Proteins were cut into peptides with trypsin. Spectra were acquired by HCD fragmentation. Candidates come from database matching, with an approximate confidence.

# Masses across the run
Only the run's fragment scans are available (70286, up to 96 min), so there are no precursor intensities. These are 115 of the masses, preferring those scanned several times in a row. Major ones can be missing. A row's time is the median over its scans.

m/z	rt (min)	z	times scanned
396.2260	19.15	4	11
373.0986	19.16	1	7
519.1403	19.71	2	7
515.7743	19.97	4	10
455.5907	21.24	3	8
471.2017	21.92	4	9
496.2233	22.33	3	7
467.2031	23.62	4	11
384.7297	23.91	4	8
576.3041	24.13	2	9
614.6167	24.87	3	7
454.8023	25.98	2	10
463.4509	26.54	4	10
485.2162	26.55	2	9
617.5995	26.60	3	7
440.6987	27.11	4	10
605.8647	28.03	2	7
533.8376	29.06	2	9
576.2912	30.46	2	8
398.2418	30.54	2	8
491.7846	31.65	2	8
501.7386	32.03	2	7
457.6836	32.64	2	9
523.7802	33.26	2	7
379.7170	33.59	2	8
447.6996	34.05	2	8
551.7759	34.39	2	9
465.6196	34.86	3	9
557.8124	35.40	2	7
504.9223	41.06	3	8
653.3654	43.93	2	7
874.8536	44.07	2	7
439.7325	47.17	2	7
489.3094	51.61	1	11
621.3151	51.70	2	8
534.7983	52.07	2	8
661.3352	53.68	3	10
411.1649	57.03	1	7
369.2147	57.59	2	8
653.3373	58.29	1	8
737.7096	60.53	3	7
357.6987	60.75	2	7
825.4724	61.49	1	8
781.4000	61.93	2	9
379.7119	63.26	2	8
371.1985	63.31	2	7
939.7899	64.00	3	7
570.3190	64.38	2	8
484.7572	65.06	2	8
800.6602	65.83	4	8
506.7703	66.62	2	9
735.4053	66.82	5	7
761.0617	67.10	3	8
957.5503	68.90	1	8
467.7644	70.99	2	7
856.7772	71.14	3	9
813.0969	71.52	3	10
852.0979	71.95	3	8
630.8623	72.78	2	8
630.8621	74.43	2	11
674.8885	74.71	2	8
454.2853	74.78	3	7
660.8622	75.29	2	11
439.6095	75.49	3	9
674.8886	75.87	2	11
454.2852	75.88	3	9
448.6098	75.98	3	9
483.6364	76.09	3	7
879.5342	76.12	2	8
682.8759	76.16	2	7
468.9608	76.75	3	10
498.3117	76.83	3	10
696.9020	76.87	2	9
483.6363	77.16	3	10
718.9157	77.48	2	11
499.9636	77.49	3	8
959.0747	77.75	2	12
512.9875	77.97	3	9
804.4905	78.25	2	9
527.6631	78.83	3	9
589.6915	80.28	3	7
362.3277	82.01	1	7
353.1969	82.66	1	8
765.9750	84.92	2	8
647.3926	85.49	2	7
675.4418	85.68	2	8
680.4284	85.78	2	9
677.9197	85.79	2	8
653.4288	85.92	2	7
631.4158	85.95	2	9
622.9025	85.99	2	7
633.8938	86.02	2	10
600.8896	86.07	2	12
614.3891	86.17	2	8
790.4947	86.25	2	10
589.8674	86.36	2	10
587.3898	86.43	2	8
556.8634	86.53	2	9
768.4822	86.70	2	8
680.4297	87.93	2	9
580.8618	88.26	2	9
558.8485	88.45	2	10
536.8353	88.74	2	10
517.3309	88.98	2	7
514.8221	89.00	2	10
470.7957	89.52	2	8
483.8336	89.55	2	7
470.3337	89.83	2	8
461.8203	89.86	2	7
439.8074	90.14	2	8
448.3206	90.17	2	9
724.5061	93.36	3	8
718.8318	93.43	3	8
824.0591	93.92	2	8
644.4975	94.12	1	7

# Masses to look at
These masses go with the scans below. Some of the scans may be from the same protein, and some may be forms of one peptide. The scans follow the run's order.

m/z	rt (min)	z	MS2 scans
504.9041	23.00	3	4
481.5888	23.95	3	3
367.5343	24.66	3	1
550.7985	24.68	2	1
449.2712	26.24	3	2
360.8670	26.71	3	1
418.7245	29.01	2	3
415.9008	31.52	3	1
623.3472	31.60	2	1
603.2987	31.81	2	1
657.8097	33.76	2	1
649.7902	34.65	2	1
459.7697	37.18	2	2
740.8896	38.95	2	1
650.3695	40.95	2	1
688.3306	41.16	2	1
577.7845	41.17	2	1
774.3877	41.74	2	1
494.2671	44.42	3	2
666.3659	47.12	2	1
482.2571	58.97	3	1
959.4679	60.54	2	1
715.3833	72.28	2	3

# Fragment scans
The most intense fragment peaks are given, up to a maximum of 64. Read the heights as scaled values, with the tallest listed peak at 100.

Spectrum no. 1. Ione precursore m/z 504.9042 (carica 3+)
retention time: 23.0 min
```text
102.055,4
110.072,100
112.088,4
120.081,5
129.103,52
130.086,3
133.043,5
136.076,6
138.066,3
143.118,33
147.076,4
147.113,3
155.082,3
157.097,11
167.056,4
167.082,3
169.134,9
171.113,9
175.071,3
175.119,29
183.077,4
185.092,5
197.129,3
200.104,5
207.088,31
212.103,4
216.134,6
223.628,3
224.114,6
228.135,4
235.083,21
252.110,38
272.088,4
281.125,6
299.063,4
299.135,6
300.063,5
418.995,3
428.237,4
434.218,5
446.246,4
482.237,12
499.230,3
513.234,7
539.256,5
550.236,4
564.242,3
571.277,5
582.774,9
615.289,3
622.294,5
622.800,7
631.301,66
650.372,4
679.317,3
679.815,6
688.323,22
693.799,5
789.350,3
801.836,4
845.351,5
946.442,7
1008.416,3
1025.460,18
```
Candidates, best first:
1. HNPSNPSFADRDR (very strong, 99%)
Identified fragments: 110.072 (imm(H)); 631.301 (y11^2); 252.110 (b2); 175.119 (y1); 688.323 (y12^2); 235.083 (b2-17); 482.237 (y8^2); 157.097 (int(PS-28)); 582.774 (y10^2); 946.442 (y8-17); 622.800 (y11-18^2 M+1); 679.815 (y12-17^2); 224.114 (a2); 281.125 (int(NPS-18)); 299.135 (int(NPS)); 120.081 (imm(F)); 185.092 (int(PS)); 622.294 (y11-18^2); 539.256 (y9^2); 112.088 (imm(R-17)); 212.103 (int(NP)); 428.237 (y3-18); 446.246 (y3); 550.236 (b5); 167.082 (int(PS-18)); 615.289 (y5-17); 679.317 (y12-18^2); 499.230 (parent-17^3); 223.628 (y3^2)

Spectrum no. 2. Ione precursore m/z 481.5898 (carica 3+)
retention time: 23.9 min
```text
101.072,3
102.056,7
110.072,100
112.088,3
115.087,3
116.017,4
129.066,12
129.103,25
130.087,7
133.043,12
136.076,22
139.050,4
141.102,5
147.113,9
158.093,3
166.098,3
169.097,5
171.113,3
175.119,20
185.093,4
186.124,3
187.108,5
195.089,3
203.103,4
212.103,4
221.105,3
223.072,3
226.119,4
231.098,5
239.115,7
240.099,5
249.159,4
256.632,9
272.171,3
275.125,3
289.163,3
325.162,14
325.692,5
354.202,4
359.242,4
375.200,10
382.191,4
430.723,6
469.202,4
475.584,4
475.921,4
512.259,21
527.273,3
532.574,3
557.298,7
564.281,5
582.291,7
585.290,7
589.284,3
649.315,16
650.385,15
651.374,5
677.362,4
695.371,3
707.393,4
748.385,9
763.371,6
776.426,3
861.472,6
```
Candidates, best first:
1. HTTEILVHHAER (very strong, 99%)
Identified fragments: 110.072 (imm(H)); 512.259 (y4); 175.119 (y1); 649.315 (y5); 325.162 (y5^2); 375.200 (y3); 748.385 (y6); 256.632 (y4^2); 582.291 (b5); 239.115 (b2); 102.056 (imm(E)); 861.472 (y7); 564.281 (b5-18); 231.098 (int(TE)); 475.921 (parent-18^3 M+1); 475.584 (parent-18^3); 677.362 (b6-18); 185.093 (int(TT-18)); 469.202 (b4); 203.103 (int(TT)); 221.105 (b2-18); 776.426 (b7-18); 275.125 (int(HH)); 158.093 (y1-17); 695.371 (b6); 112.088 (imm(R-17))

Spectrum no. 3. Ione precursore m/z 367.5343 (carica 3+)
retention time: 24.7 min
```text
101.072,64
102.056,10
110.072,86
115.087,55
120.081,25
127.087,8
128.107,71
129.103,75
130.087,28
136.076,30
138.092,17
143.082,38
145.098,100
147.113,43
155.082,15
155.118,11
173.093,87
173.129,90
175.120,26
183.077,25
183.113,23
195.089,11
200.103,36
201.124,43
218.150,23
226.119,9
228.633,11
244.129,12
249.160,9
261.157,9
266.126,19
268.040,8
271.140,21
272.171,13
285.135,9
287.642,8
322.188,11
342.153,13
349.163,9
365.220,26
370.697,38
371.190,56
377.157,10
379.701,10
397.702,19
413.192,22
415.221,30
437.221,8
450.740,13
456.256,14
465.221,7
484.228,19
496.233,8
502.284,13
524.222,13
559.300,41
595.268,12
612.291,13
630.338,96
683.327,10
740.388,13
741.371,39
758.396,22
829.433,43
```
Candidates, best first:
1. VTAAQAGHFAK (very strong, 99%)
Identified fragments: 145.098 (int(TA-28)); 630.338 (y6); 173.129 (a2); 173.093 (int(TA)); 110.072 (imm(H)); 129.103 (y1-18); 101.072 (imm(Q)); 371.190 (y7-17^2); 115.087 (int(AA-28)); 201.124 (b2); 829.433 (y8); 147.113 (y1); 559.300 (y5); 741.371 (y7-17); 143.082 (int(AA)); 200.103 (int(AQ)); 415.221 (y8^2); 130.087 (y1-17); 365.220 (y3); 120.081 (imm(F)); 218.150 (y2); 183.113 (y3^2); 758.396 (y7); 413.192 (int(AGHF)); 271.140 (int(AAQ)); 266.126 (int(AGH)); 155.082 (int(TA-18)); 450.740 (y9^2); 502.284 (y4); 244.129 (int(TAA)); 195.089 (int(GH)); 379.701 (y7^2); 285.135 (int(HF)); 226.119 (int(TAA-18))

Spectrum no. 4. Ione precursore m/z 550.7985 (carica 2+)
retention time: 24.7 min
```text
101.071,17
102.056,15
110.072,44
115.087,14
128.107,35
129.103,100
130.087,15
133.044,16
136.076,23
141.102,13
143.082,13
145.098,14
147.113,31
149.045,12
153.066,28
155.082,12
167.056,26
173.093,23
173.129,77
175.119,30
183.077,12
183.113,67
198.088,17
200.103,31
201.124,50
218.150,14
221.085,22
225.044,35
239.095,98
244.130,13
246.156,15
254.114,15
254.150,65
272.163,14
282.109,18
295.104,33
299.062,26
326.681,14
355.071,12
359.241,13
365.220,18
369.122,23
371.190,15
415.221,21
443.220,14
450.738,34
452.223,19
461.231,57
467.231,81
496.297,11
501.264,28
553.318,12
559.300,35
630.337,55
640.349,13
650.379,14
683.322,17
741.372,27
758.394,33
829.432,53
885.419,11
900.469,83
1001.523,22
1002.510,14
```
The same neutral mass as scan 3, in a different charge state and at about the same time. The peaks in common include scan 3's y2, y3, y5, y6, y7, y8, y8^2 and y9^2.
Candidates, best first:
1. VTAAQAGHFAK (very strong, 99%)
Identified fragments: 129.103 (y1-18); 900.469 (y9); 173.129 (a2); 183.113 (b2-18); 254.150 (b3-18); 630.337 (y6); 829.432 (y8); 201.124 (b2); 110.072 (imm(H)); 559.300 (y5); 450.738 (y9^2); 758.394 (y7); 147.113 (y1); 200.103 (int(AQ)); 501.264 (y10^2); 741.372 (y7-17); 173.093 (int(TA)); 1001.523 (y10); 415.221 (y8^2); 365.220 (y3); 101.071 (imm(Q)); 130.087 (y1-17); 371.190 (y7-17^2); 145.098 (int(TA-28)); 272.163 (b3); 218.150 (y2); 115.087 (int(AA-28)); 143.082 (int(AA)); 244.130 (int(TAA)); 155.082 (int(TA-18))

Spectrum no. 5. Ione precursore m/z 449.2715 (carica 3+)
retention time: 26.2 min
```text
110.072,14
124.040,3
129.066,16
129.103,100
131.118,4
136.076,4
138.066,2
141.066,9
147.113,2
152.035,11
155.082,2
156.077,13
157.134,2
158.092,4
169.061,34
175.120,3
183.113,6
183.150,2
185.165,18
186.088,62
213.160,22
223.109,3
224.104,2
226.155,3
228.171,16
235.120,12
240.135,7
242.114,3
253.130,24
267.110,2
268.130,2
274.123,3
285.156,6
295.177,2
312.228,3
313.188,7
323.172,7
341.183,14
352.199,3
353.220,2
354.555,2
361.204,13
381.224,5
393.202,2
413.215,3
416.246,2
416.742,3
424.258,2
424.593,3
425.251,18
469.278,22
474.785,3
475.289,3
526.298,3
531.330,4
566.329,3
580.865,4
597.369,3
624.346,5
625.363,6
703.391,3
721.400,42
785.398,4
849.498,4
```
Candidates, best first:
1. GQVLVKPGSVKPH (very strong, 99%)
Identified fragments: 186.088 (b2); 721.400 (y7); 169.061 (b2-17); 253.130 (y2); 213.160 (int(VL)); 469.278 (int(PGSVK)); 425.251 (y8^2); 185.165 (int(VL-28)); 228.171 (int(VK)); 110.072 (imm(H)); 341.183 (int(PGSV)); 361.204 (y7^2); 156.077 (y1); 235.120 (y2-18); 285.156 (b3); 624.346 (y6); 381.224 (y3); 531.330 (y10^2); 849.498 (y8); 580.865 (y11^2); 158.092 (a2); 242.114 (int(PGS)); 703.391 (y7-18); 475.289 (y9^2 M+1); 352.199 (y7-18^2); 474.785 (y9^2); 416.742 (y8-17^2); 226.155 (int(KP)); 566.329 (int(PGSVKP)); 312.228 (int(VLV)); 155.082 (int(PG)); 224.104 (int(PGS-18)); 416.246 (y8-18^2); 354.555 (y10^3); 268.130 (b3-17); 353.220 (b7-17^2); 138.066 (y1-18)

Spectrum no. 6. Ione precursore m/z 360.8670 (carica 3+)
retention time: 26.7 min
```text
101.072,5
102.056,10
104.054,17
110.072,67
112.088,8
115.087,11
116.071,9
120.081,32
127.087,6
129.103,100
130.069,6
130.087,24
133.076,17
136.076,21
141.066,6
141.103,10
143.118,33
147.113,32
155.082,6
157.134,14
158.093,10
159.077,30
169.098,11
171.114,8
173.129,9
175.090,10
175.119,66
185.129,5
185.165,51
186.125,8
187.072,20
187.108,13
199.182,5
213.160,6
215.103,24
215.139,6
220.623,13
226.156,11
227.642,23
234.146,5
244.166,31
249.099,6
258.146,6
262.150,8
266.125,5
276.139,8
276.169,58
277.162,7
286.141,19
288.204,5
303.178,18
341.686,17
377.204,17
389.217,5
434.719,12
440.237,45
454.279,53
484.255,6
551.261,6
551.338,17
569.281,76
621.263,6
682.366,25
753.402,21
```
Candidates, best first:
1. IVDAIEHQR (very strong, 99%)
Identified fragments: 569.281 (y4); 110.072 (imm(H)); 175.119 (y1); 185.165 (a2); 440.237 (y3); 682.366 (y5); 753.402 (y6); 286.141 (int(VDA)); 303.178 (y2); 377.204 (y6^2); 341.686 (y5^2); 220.623 (y3^2); 434.719 (y7^2); 158.093 (y1-17); 102.056 (imm(E)); 276.139 (y4-18^2); 112.088 (imm(R-17)); 484.255 (y8^2); 213.160 (b2); 101.072 (imm(Q))

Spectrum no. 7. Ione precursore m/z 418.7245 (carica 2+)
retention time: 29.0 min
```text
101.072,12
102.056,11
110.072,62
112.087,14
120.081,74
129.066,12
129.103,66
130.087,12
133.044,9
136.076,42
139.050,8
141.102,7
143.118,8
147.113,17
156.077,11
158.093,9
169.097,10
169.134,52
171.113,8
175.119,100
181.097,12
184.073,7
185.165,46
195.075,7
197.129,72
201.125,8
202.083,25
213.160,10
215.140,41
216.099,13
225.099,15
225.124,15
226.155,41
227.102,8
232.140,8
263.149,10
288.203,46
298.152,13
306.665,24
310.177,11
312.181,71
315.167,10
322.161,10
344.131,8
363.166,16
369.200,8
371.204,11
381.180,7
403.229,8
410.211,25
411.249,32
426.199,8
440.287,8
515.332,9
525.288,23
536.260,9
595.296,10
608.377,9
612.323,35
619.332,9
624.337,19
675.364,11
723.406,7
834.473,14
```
Candidates, best first:
1. [Gln->pyro-Glu]-QLSNVHR (very strong, 98%)
Identified fragments: 175.119 (y1); 197.129 (a2); 312.181 (y2); 110.072 (imm(H)); 612.323 (y5); 411.249 (y3); 410.211 (parent-17^2); 306.665 (y5^2); 525.288 (y4); 225.124 (b2); 112.087 (imm(R-17)); 298.152 (y5-17^2); 101.072 (imm(Q)); 315.167 (int(LSN)); 263.149 (y4^2); 595.296 (y5-17); 158.093 (y1-17); 426.199 (b4)

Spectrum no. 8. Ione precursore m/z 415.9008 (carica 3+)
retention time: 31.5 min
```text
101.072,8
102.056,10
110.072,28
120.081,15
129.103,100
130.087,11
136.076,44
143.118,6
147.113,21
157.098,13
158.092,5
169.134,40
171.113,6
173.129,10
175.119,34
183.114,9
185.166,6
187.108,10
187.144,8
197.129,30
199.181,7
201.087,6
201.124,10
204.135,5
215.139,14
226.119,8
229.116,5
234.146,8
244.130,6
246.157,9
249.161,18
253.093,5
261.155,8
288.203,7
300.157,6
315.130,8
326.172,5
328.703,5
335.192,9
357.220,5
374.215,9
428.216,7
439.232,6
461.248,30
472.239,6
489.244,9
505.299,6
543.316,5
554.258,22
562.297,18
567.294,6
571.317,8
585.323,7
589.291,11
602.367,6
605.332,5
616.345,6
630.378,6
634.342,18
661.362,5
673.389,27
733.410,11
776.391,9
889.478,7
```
Candidates, best first:
1. IDKLDVTSQAR (very strong, 99%)
Identified fragments: 175.119 (y1); 461.248 (y4); 562.297 (y5); 201.124 (a2); 374.215 (y3); 776.391 (y7); 246.157 (y2); 101.072 (imm(Q)); 889.478 (y8); 585.323 (b5); 158.092 (y1-17); 661.362 (y6); 229.116 (b2)

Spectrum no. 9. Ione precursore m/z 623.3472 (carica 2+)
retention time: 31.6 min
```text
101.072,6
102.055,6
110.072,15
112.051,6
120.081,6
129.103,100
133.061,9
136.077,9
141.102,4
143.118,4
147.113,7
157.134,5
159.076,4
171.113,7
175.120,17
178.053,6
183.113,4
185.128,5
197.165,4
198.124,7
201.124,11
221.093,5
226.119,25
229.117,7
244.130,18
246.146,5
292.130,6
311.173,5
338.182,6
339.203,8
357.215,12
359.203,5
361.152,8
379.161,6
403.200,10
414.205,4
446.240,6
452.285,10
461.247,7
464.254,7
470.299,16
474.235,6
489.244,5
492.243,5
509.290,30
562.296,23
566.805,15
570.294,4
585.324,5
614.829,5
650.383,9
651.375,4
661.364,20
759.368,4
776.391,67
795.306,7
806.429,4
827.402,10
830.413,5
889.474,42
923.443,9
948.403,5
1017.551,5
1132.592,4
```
Same neutral mass as scan 8, at another charge and at about the same time. Shared peaks include scan 8's b2, b5, y1, y4, y5, y6, y7 and y8.
Candidates, best first:
1. IDKLDVTSQAR (very strong, 99%)
Identified fragments: 776.391 (y7); 889.474 (y8); 509.290 (y9^2); 562.296 (y5); 661.364 (y6); 244.130 (int(DK)); 175.120 (y1); 470.299 (b4); 566.805 (y10^2); 357.215 (b3); 201.124 (a2); 452.285 (b4-18); 339.203 (b3-18); 461.247 (y4); 229.117 (b2); 101.072 (imm(Q)); 585.324 (b5); 614.829 (parent-17^2); 759.368 (y7-17); 1132.592 (y10)

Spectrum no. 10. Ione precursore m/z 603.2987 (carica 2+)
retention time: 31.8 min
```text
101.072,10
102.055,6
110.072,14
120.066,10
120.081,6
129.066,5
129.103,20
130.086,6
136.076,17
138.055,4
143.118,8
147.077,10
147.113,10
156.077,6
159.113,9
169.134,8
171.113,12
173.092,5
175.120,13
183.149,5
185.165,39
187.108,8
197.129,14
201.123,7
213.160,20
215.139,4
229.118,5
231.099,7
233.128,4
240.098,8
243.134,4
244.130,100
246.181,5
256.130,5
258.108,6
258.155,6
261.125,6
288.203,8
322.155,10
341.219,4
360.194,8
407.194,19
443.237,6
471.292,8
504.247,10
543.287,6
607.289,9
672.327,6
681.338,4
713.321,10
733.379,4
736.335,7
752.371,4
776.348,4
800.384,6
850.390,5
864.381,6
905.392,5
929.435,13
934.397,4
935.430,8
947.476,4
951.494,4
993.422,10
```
Candidates, best first:
1. IVEQEGLDM[Oxidation]R (very strong, 99%)
Identified fragments: 185.165 (a2); 213.160 (b2); 175.120 (y1); 929.435 (y8-64); 101.072 (imm(Q)); 993.422 (y8); 322.155 (y2); 607.289 (y5); 736.335 (y6); 543.287 (y5-64); 102.055 (imm(E)); 258.155 (y2-64); 864.381 (y7); 752.371 (b7-17)

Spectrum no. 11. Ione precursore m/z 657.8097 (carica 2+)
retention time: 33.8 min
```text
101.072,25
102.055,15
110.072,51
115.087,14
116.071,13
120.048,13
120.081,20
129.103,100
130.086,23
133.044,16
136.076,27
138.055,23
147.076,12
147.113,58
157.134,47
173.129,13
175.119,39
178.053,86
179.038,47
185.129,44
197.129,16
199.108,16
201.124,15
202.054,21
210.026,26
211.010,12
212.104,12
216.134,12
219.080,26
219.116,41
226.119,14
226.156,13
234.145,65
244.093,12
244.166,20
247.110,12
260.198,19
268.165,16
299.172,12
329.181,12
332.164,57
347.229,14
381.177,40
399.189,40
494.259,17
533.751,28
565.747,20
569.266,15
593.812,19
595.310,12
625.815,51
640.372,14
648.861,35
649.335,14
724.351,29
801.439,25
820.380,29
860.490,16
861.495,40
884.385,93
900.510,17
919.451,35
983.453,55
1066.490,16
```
Candidates, best first:
1. LAM[Oxidation]VC[Carbamidomethyl]EM[Oxidation]TISK (very strong, 99%)
Identified fragments: 129.103 (y1-18); 884.385 (y7); 234.145 (y2); 147.113 (y1); 332.164 (b3); 983.453 (y8); 157.134 (a2); 185.129 (b2); 919.451 (y8-64); 724.351 (y6); 533.751 (y9-64^2); 130.086 (y1-17); 565.747 (y9^2); 133.044 (imm(C(cam))); 1066.490 (y9-64); 268.165 (b3-64); 102.055 (imm(E)); 347.229 (y3); 595.310 (y5); 216.134 (y2-18)

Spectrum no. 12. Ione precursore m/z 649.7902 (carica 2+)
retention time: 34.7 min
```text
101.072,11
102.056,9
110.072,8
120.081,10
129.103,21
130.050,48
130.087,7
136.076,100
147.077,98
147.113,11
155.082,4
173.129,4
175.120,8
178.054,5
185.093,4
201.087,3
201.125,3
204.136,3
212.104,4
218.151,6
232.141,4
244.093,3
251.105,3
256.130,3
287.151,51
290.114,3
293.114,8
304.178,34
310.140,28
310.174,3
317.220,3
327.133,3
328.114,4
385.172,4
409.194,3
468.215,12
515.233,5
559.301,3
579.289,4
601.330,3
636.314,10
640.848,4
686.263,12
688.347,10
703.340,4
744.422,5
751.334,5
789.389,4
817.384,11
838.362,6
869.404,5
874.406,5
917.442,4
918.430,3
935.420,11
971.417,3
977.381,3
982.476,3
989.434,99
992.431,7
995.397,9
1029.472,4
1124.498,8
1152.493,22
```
Candidates, best first:
1. FRPGTEEGDYQ (very strong, 99%)
Identified fragments: 136.076 (imm(Y)); 989.434 (b9); 147.077 (y1); 287.151 (b2-17); 130.050 (y1-17); 304.178 (b2); 310.140 (y2); 1152.493 (b10); 101.072 (imm(Q)); 817.384 (b7); 688.347 (b6); 120.081 (imm(F)); 102.056 (imm(E)); 995.397 (y9); 1124.498 (a10); 293.114 (y2-17); 874.406 (b8); 155.082 (int(PG)); 789.389 (a7); 385.172 (int(PGTE)); 559.301 (b5); 409.194 (b7^2); 971.417 (b9-18); 977.381 (y9-18); 256.130 (int(PGT))

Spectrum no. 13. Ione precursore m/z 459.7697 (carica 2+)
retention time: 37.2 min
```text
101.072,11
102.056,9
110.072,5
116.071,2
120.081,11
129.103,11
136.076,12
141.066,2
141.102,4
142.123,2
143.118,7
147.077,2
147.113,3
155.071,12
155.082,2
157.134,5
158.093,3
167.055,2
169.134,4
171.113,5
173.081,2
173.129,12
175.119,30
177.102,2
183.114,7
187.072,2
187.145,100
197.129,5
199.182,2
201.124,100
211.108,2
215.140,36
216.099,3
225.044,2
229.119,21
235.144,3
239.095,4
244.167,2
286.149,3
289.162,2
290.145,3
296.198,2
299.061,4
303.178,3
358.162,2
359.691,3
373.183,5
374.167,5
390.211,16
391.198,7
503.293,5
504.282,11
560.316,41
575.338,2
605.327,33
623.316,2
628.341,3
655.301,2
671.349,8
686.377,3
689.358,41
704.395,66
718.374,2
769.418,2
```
Candidates, best first:
1. TIVTITDR (very strong, 99%)
Identified fragments: 187.145 (a2); 201.124 (int(VT)); 704.395 (y6); 215.140 (b2); 605.327 (y5); 175.119 (y1); 173.129 (int(VT-28)); 504.282 (y4); 183.114 (int(VT-18)); 391.198 (y3); 373.183 (y3-18); 197.129 (b2-18); 374.167 (y3-17); 158.093 (y1-17); 290.145 (y2); 296.198 (b3-18)

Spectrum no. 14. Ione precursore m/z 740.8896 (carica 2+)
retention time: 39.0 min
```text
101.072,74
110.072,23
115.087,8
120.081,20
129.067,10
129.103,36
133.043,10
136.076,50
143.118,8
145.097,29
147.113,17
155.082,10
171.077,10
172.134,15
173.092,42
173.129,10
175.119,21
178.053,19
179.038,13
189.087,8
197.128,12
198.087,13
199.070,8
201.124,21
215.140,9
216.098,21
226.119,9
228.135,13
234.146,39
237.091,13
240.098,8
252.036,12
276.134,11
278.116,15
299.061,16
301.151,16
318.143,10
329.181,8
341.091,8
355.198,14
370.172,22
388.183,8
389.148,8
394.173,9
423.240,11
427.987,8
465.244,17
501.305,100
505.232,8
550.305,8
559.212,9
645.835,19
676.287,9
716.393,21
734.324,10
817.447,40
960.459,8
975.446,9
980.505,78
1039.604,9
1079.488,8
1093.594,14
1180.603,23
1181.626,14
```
Candidates, best first:
1. TAQSLYTSQPGISK (very strong, 99%)
Identified fragments: 501.305 (y5); 980.505 (y9); 101.072 (imm(Q)); 136.076 (imm(Y)); 173.092 (b2); 817.447 (y8); 234.146 (y2); 129.103 (y1-18); 145.097 (a2); 370.172 (b4-18); 716.393 (y7); 201.124 (int(SL)); 216.098 (int(QS)); 645.835 (y12-18^2); 147.113 (y1); 301.151 (b3); 1093.594 (y10); 355.198 (int(PGIS)); 198.087 (int(QS-18)); 173.129 (int(SL-28)); 171.077 (int(TS-18)); 155.082 (b2-18); 226.119 (int(QP)); 189.087 (int(TS)); 329.181 (int(QSL)); 388.183 (b4)

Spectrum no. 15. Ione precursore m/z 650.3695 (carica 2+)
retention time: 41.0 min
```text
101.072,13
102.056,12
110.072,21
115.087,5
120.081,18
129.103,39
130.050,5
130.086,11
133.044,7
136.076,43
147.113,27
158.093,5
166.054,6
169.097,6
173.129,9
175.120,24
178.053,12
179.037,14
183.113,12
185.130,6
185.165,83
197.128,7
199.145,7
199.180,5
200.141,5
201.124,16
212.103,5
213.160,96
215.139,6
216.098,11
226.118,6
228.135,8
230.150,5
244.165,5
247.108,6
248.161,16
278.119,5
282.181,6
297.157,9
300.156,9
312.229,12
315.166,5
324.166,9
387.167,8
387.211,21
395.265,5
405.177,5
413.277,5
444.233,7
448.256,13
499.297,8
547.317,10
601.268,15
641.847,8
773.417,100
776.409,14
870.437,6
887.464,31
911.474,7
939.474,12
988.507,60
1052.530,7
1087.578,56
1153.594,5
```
Candidates, best first:
1. IVVTNPEVSSVR (very strong, 99%)
Identified fragments: 773.417 (y7); 213.160 (b2); 185.165 (a2); 988.507 (y9); 1087.578 (y10); 887.464 (y8); 175.120 (y1); 387.211 (y7^2); 201.124 (int(VT)); 448.256 (y4); 183.113 (int(VT-18)); 102.056 (imm(E)); 312.229 (b3); 216.098 (int(TN)); 547.317 (y5); 173.129 (int(VT-28)); 297.157 (int(VTN-18)); 199.145 (int(VV)); 444.233 (y8^2); 870.437 (y8-17); 315.166 (int(VTN)); 158.093 (y1-17); 413.277 (b4); 395.265 (b4-18); 212.103 (int(NP))

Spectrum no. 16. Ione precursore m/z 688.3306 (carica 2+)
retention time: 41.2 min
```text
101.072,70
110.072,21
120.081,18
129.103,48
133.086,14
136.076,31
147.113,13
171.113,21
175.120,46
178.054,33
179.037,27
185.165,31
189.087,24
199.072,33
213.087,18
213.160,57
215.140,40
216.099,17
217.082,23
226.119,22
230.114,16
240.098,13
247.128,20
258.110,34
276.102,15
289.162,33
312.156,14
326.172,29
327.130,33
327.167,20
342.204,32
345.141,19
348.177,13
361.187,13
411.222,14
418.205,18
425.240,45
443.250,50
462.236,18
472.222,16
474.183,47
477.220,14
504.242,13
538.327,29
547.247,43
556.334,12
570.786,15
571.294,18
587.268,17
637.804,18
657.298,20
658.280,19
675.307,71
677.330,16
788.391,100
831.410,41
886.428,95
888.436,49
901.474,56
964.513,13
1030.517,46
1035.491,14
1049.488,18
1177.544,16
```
Candidates, best first:
1. TPGAYPGIDAEER (very strong, 99%)
Identified fragments: 886.428 (y8); 175.120 (y1); 136.076 (imm(Y)); 171.113 (a2); 327.167 (b4); 637.804 (y12^2); 1049.488 (y9); 472.222 (b5-18); 1177.544 (y11); 504.242 (y4)

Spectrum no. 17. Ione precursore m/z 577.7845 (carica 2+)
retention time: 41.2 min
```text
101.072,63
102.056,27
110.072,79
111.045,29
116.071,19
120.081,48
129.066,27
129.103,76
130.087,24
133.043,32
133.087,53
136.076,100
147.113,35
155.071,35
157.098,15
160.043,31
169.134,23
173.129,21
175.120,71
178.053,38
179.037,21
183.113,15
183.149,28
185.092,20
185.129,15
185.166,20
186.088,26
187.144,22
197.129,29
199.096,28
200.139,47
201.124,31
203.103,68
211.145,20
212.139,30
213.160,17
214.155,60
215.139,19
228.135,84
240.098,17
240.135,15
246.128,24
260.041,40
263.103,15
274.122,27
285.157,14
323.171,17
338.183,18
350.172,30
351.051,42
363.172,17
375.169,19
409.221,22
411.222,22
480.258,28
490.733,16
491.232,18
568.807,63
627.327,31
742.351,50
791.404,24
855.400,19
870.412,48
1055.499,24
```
Candidates, best first:
1. VGQQDFAAYR (very strong, 99%)
Identified fragments: 136.076 (imm(Y)); 129.103 (a2); 175.120 (y1); 101.072 (imm(Q)); 742.351 (y6); 120.081 (imm(F)); 870.412 (y7); 627.327 (y5); 480.258 (y4); 1055.499 (y9); 409.221 (y3); 338.183 (y2); 491.232 (y8-18^2 M+1); 490.733 (y8-18^2); 157.098 (b2); 285.157 (b3)

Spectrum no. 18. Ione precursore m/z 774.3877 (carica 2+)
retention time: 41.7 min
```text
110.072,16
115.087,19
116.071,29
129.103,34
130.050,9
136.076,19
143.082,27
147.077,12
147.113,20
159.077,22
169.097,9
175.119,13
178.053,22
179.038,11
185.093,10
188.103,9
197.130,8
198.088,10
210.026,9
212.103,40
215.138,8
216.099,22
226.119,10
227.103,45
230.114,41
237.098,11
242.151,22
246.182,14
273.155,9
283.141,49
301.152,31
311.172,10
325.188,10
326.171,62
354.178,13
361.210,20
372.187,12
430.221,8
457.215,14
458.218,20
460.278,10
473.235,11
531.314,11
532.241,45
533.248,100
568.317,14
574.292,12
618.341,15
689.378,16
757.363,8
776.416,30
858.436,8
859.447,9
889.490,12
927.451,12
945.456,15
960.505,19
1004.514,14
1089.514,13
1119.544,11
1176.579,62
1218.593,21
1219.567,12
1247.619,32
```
Candidates, best first:
1. AASAAGDDLSASAVDVK (very strong, 99%)
Identified fragments: 1176.579 (y12); 283.141 (b4-18); 230.114 (b3); 212.103 (b3-18); 129.103 (y1-18); 1247.619 (y13); 301.152 (b4); 776.416 (y8); 143.082 (b2); 361.210 (y3); 147.113 (y1); 115.087 (a2); 689.378 (y7); 618.341 (y6); 1004.514 (y10); 246.182 (y2); 354.178 (b5-18); 889.490 (y9); 372.187 (b5); 531.314 (y5); 1119.544 (y11); 460.278 (y4); 273.155 (a4)

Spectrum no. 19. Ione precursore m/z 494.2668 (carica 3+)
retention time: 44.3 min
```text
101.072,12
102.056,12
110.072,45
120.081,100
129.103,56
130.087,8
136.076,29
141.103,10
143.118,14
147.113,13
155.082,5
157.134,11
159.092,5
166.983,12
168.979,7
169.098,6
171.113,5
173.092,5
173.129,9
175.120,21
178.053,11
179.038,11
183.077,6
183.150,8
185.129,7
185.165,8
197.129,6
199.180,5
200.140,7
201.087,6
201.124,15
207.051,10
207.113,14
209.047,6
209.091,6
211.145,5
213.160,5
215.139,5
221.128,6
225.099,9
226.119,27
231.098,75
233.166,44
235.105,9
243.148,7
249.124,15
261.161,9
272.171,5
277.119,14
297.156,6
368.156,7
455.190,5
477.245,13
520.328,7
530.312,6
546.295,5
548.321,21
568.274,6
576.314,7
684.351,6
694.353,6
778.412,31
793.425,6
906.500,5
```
Candidates, best first:
1. IFEANKPLLSHPD (very strong, 99%)
Identified fragments: 120.081 (imm(F)); 231.098 (y2); 110.072 (imm(H)); 233.166 (a2); 778.412 (y7); 548.321 (int(PLLSH)); 201.124 (int(LS)); 249.124 (int(FE-28)); 277.119 (int(FE)); 102.056 (imm(E)); 173.129 (int(LS-28)); 225.099 (int(SH)); 261.161 (b2); 183.150 (int(PL-28)); 243.148 (b2-18); 368.156 (y3); 183.077 (int(EA-18)); 568.274 (y5); 684.351 (y12^2); 201.087 (int(EA)); 211.145 (int(PL)); 906.500 (y8); 455.190 (y4); 546.295 (y10^2); 173.092 (int(EA-28))

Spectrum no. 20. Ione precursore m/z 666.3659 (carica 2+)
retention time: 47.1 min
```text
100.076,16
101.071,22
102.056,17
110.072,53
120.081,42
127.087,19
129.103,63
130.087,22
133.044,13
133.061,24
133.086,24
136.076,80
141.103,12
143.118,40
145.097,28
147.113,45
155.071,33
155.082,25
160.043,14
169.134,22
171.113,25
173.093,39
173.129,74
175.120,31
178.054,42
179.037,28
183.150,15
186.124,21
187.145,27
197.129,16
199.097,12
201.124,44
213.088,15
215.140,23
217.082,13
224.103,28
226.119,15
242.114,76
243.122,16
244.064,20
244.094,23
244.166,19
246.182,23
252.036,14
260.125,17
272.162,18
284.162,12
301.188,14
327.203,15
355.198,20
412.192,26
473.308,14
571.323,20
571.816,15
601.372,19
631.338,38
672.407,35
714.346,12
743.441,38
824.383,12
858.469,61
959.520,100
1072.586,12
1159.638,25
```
Candidates, best first:
1. ATSLTDAAQQVVK (very strong, 99%)
Identified fragments: 959.520 (y9); 242.114 (b3-18); 129.103 (y1-18); 858.469 (y8); 147.113 (y1); 173.093 (b2); 743.441 (y7); 672.407 (y6); 145.097 (a2); 155.082 (b2-18); 1159.638 (y11); 246.182 (y2); 130.087 (y1-17); 101.071 (imm(Q)); 571.323 (y11-18^2); 355.198 (b4-18); 601.372 (y5); 260.125 (b3); 327.203 (int(QVV)); 473.308 (y4)

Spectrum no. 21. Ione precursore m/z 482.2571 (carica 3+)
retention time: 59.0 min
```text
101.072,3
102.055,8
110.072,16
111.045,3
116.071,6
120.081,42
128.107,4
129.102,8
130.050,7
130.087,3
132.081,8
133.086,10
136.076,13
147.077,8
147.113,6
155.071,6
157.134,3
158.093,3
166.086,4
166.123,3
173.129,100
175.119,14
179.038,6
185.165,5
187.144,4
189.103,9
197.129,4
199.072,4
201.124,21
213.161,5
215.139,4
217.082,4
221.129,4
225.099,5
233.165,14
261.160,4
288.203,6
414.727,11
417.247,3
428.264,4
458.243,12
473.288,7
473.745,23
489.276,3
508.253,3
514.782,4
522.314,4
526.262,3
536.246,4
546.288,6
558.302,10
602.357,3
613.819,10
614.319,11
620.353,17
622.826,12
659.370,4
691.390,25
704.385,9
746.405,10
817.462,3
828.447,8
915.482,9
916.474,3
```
Candidates, best first:
1. SLESLSHAFGQIR (very strong, 99%)
Identified fragments: 173.129 (a2); 120.081 (imm(F)); 691.390 (y6); 201.124 (b2); 620.353 (y5); 110.072 (imm(H)); 175.119 (y1); 622.826 (y11^2); 458.243 (y8^2); 414.727 (y7^2); 614.319 (y11-18^2 M+1); 613.819 (y11-18^2); 558.302 (y10^2); 915.482 (y8); 102.055 (imm(E)); 828.447 (y7); 473.288 (y4); 288.203 (y2); 225.099 (int(SH)); 217.082 (int(ES)); 514.782 (y9^2); 199.072 (int(ES-18)); 101.072 (imm(Q)); 158.093 (y1-17)

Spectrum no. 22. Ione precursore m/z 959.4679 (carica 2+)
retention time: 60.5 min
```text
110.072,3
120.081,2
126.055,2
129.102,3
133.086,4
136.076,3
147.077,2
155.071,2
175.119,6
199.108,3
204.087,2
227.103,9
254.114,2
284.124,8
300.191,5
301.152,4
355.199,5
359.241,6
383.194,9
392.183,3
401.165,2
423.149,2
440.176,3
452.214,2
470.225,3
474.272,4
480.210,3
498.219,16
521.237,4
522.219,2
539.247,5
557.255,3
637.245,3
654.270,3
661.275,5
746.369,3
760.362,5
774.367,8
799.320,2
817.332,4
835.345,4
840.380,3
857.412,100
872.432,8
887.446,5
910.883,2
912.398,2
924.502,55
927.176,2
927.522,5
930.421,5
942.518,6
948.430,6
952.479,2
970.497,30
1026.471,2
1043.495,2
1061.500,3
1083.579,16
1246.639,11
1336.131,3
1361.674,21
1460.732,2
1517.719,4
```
Candidates, best first:
1. SSPEGVDYIIPGNDDAIR (very strong, 99%)
Identified fragments: 857.412 (y8); 970.497 (y9); 1361.674 (y12); 1083.579 (y10); 498.219 (int(PEGVD)); 1246.639 (y11); 227.103 (int(PE)); 383.194 (int(PEGV)); 284.124 (int(PEG)); 872.432 (y16^2); 948.430 (b9); 175.119 (y1); 359.241 (y3); 760.362 (y7); 539.247 (b6-18); 930.421 (b9-18); 474.272 (y4); 835.345 (b8); 817.332 (b8-18); 557.255 (b6); 392.183 (int(DYI)); 199.108 (int(PE-28)); 440.176 (b5-18); 1061.500 (b10); 136.076 (imm(Y)); 840.380 (y8-17); 654.270 (b7-18); 147.077 (a2); 952.479 (y9-18); 1460.732 (y13); 401.165 (b4); 254.114 (b3-18); 1043.495 (b10-18)

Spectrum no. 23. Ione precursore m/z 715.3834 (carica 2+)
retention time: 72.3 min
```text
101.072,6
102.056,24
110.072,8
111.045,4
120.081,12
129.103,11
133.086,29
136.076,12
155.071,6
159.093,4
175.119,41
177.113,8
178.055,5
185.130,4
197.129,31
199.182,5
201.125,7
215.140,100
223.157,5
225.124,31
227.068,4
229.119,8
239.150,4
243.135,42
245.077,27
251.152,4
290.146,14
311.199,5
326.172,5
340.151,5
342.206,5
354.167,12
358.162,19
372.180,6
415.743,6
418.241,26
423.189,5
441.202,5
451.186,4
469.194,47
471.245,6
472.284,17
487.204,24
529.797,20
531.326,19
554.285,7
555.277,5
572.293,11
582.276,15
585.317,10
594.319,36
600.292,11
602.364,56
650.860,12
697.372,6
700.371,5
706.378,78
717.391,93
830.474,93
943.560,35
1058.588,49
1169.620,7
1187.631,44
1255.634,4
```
Candidates, best first:
1. ELEDLLDALKDR (very strong, 99%)
Identified fragments: 215.140 (a2); 830.474 (y7); 717.391 (y6); 706.378 (parent-18^2); 602.364 (y5); 1058.588 (y9); 469.194 (b4-18); 1187.631 (y10); 243.135 (b2); 175.119 (y1); 594.319 (y10^2); 943.560 (y8); 225.124 (b2-18); 245.077 (int(ED)); 418.241 (y3); 102.056 (a1); 487.204 (b4); 529.797 (y9^2); 531.326 (y4); 358.162 (int(LED)); 472.284 (y8^2); 582.276 (b5-18); 290.146 (y2); 354.167 (b3-18); 650.860 (y11^2); 600.292 (b5); 572.293 (a5); 585.317 (y10-18^2); 229.119 (int(DL)); 1169.620 (y10-18); 201.125 (int(DL-28)); 415.743 (y7^2); 471.245 (int(LEDL)); 372.180 (b3); 700.371 (y6-17); 340.151 (int(LED-18)); 342.206 (int(DLL)); 185.130 (int(AL)); 227.068 (int(ED-18)); 1255.634 (b11)

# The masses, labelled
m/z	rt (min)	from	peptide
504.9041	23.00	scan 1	HNPSNPSFADRDR
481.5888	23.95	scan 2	HTTEILVHHAER
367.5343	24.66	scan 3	VTAAQAGHFAK
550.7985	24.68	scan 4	VTAAQAGHFAK
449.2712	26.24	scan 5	GQVLVKPGSVKPH
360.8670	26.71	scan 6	IVDAIEHQR
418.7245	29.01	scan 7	[Gln->pyro-Glu]-QLSNVHR
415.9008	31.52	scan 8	IDKLDVTSQAR
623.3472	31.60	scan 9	IDKLDVTSQAR
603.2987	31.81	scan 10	IVEQEGLDM[Oxidation]R
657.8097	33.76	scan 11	LAM[Oxidation]VC[Carbamidomethyl]EM[Oxidation]TISK
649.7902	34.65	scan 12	FRPGTEEGDYQ
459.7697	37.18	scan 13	TIVTITDR
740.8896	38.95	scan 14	TAQSLYTSQPGISK
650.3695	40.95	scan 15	IVVTNPEVSSVR
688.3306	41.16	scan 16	TPGAYPGIDAEER
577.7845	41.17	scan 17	VGQQDFAAYR
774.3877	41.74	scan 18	AASAAGDDLSASAVDVK
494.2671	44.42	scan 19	IFEANKPLLSHPD
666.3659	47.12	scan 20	ATSLTDAAQQVVK
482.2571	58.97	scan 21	SLESLSHAFGQIR
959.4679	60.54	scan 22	SSPEGVDYIIPGNDDAIR
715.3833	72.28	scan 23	ELEDLLDALKDR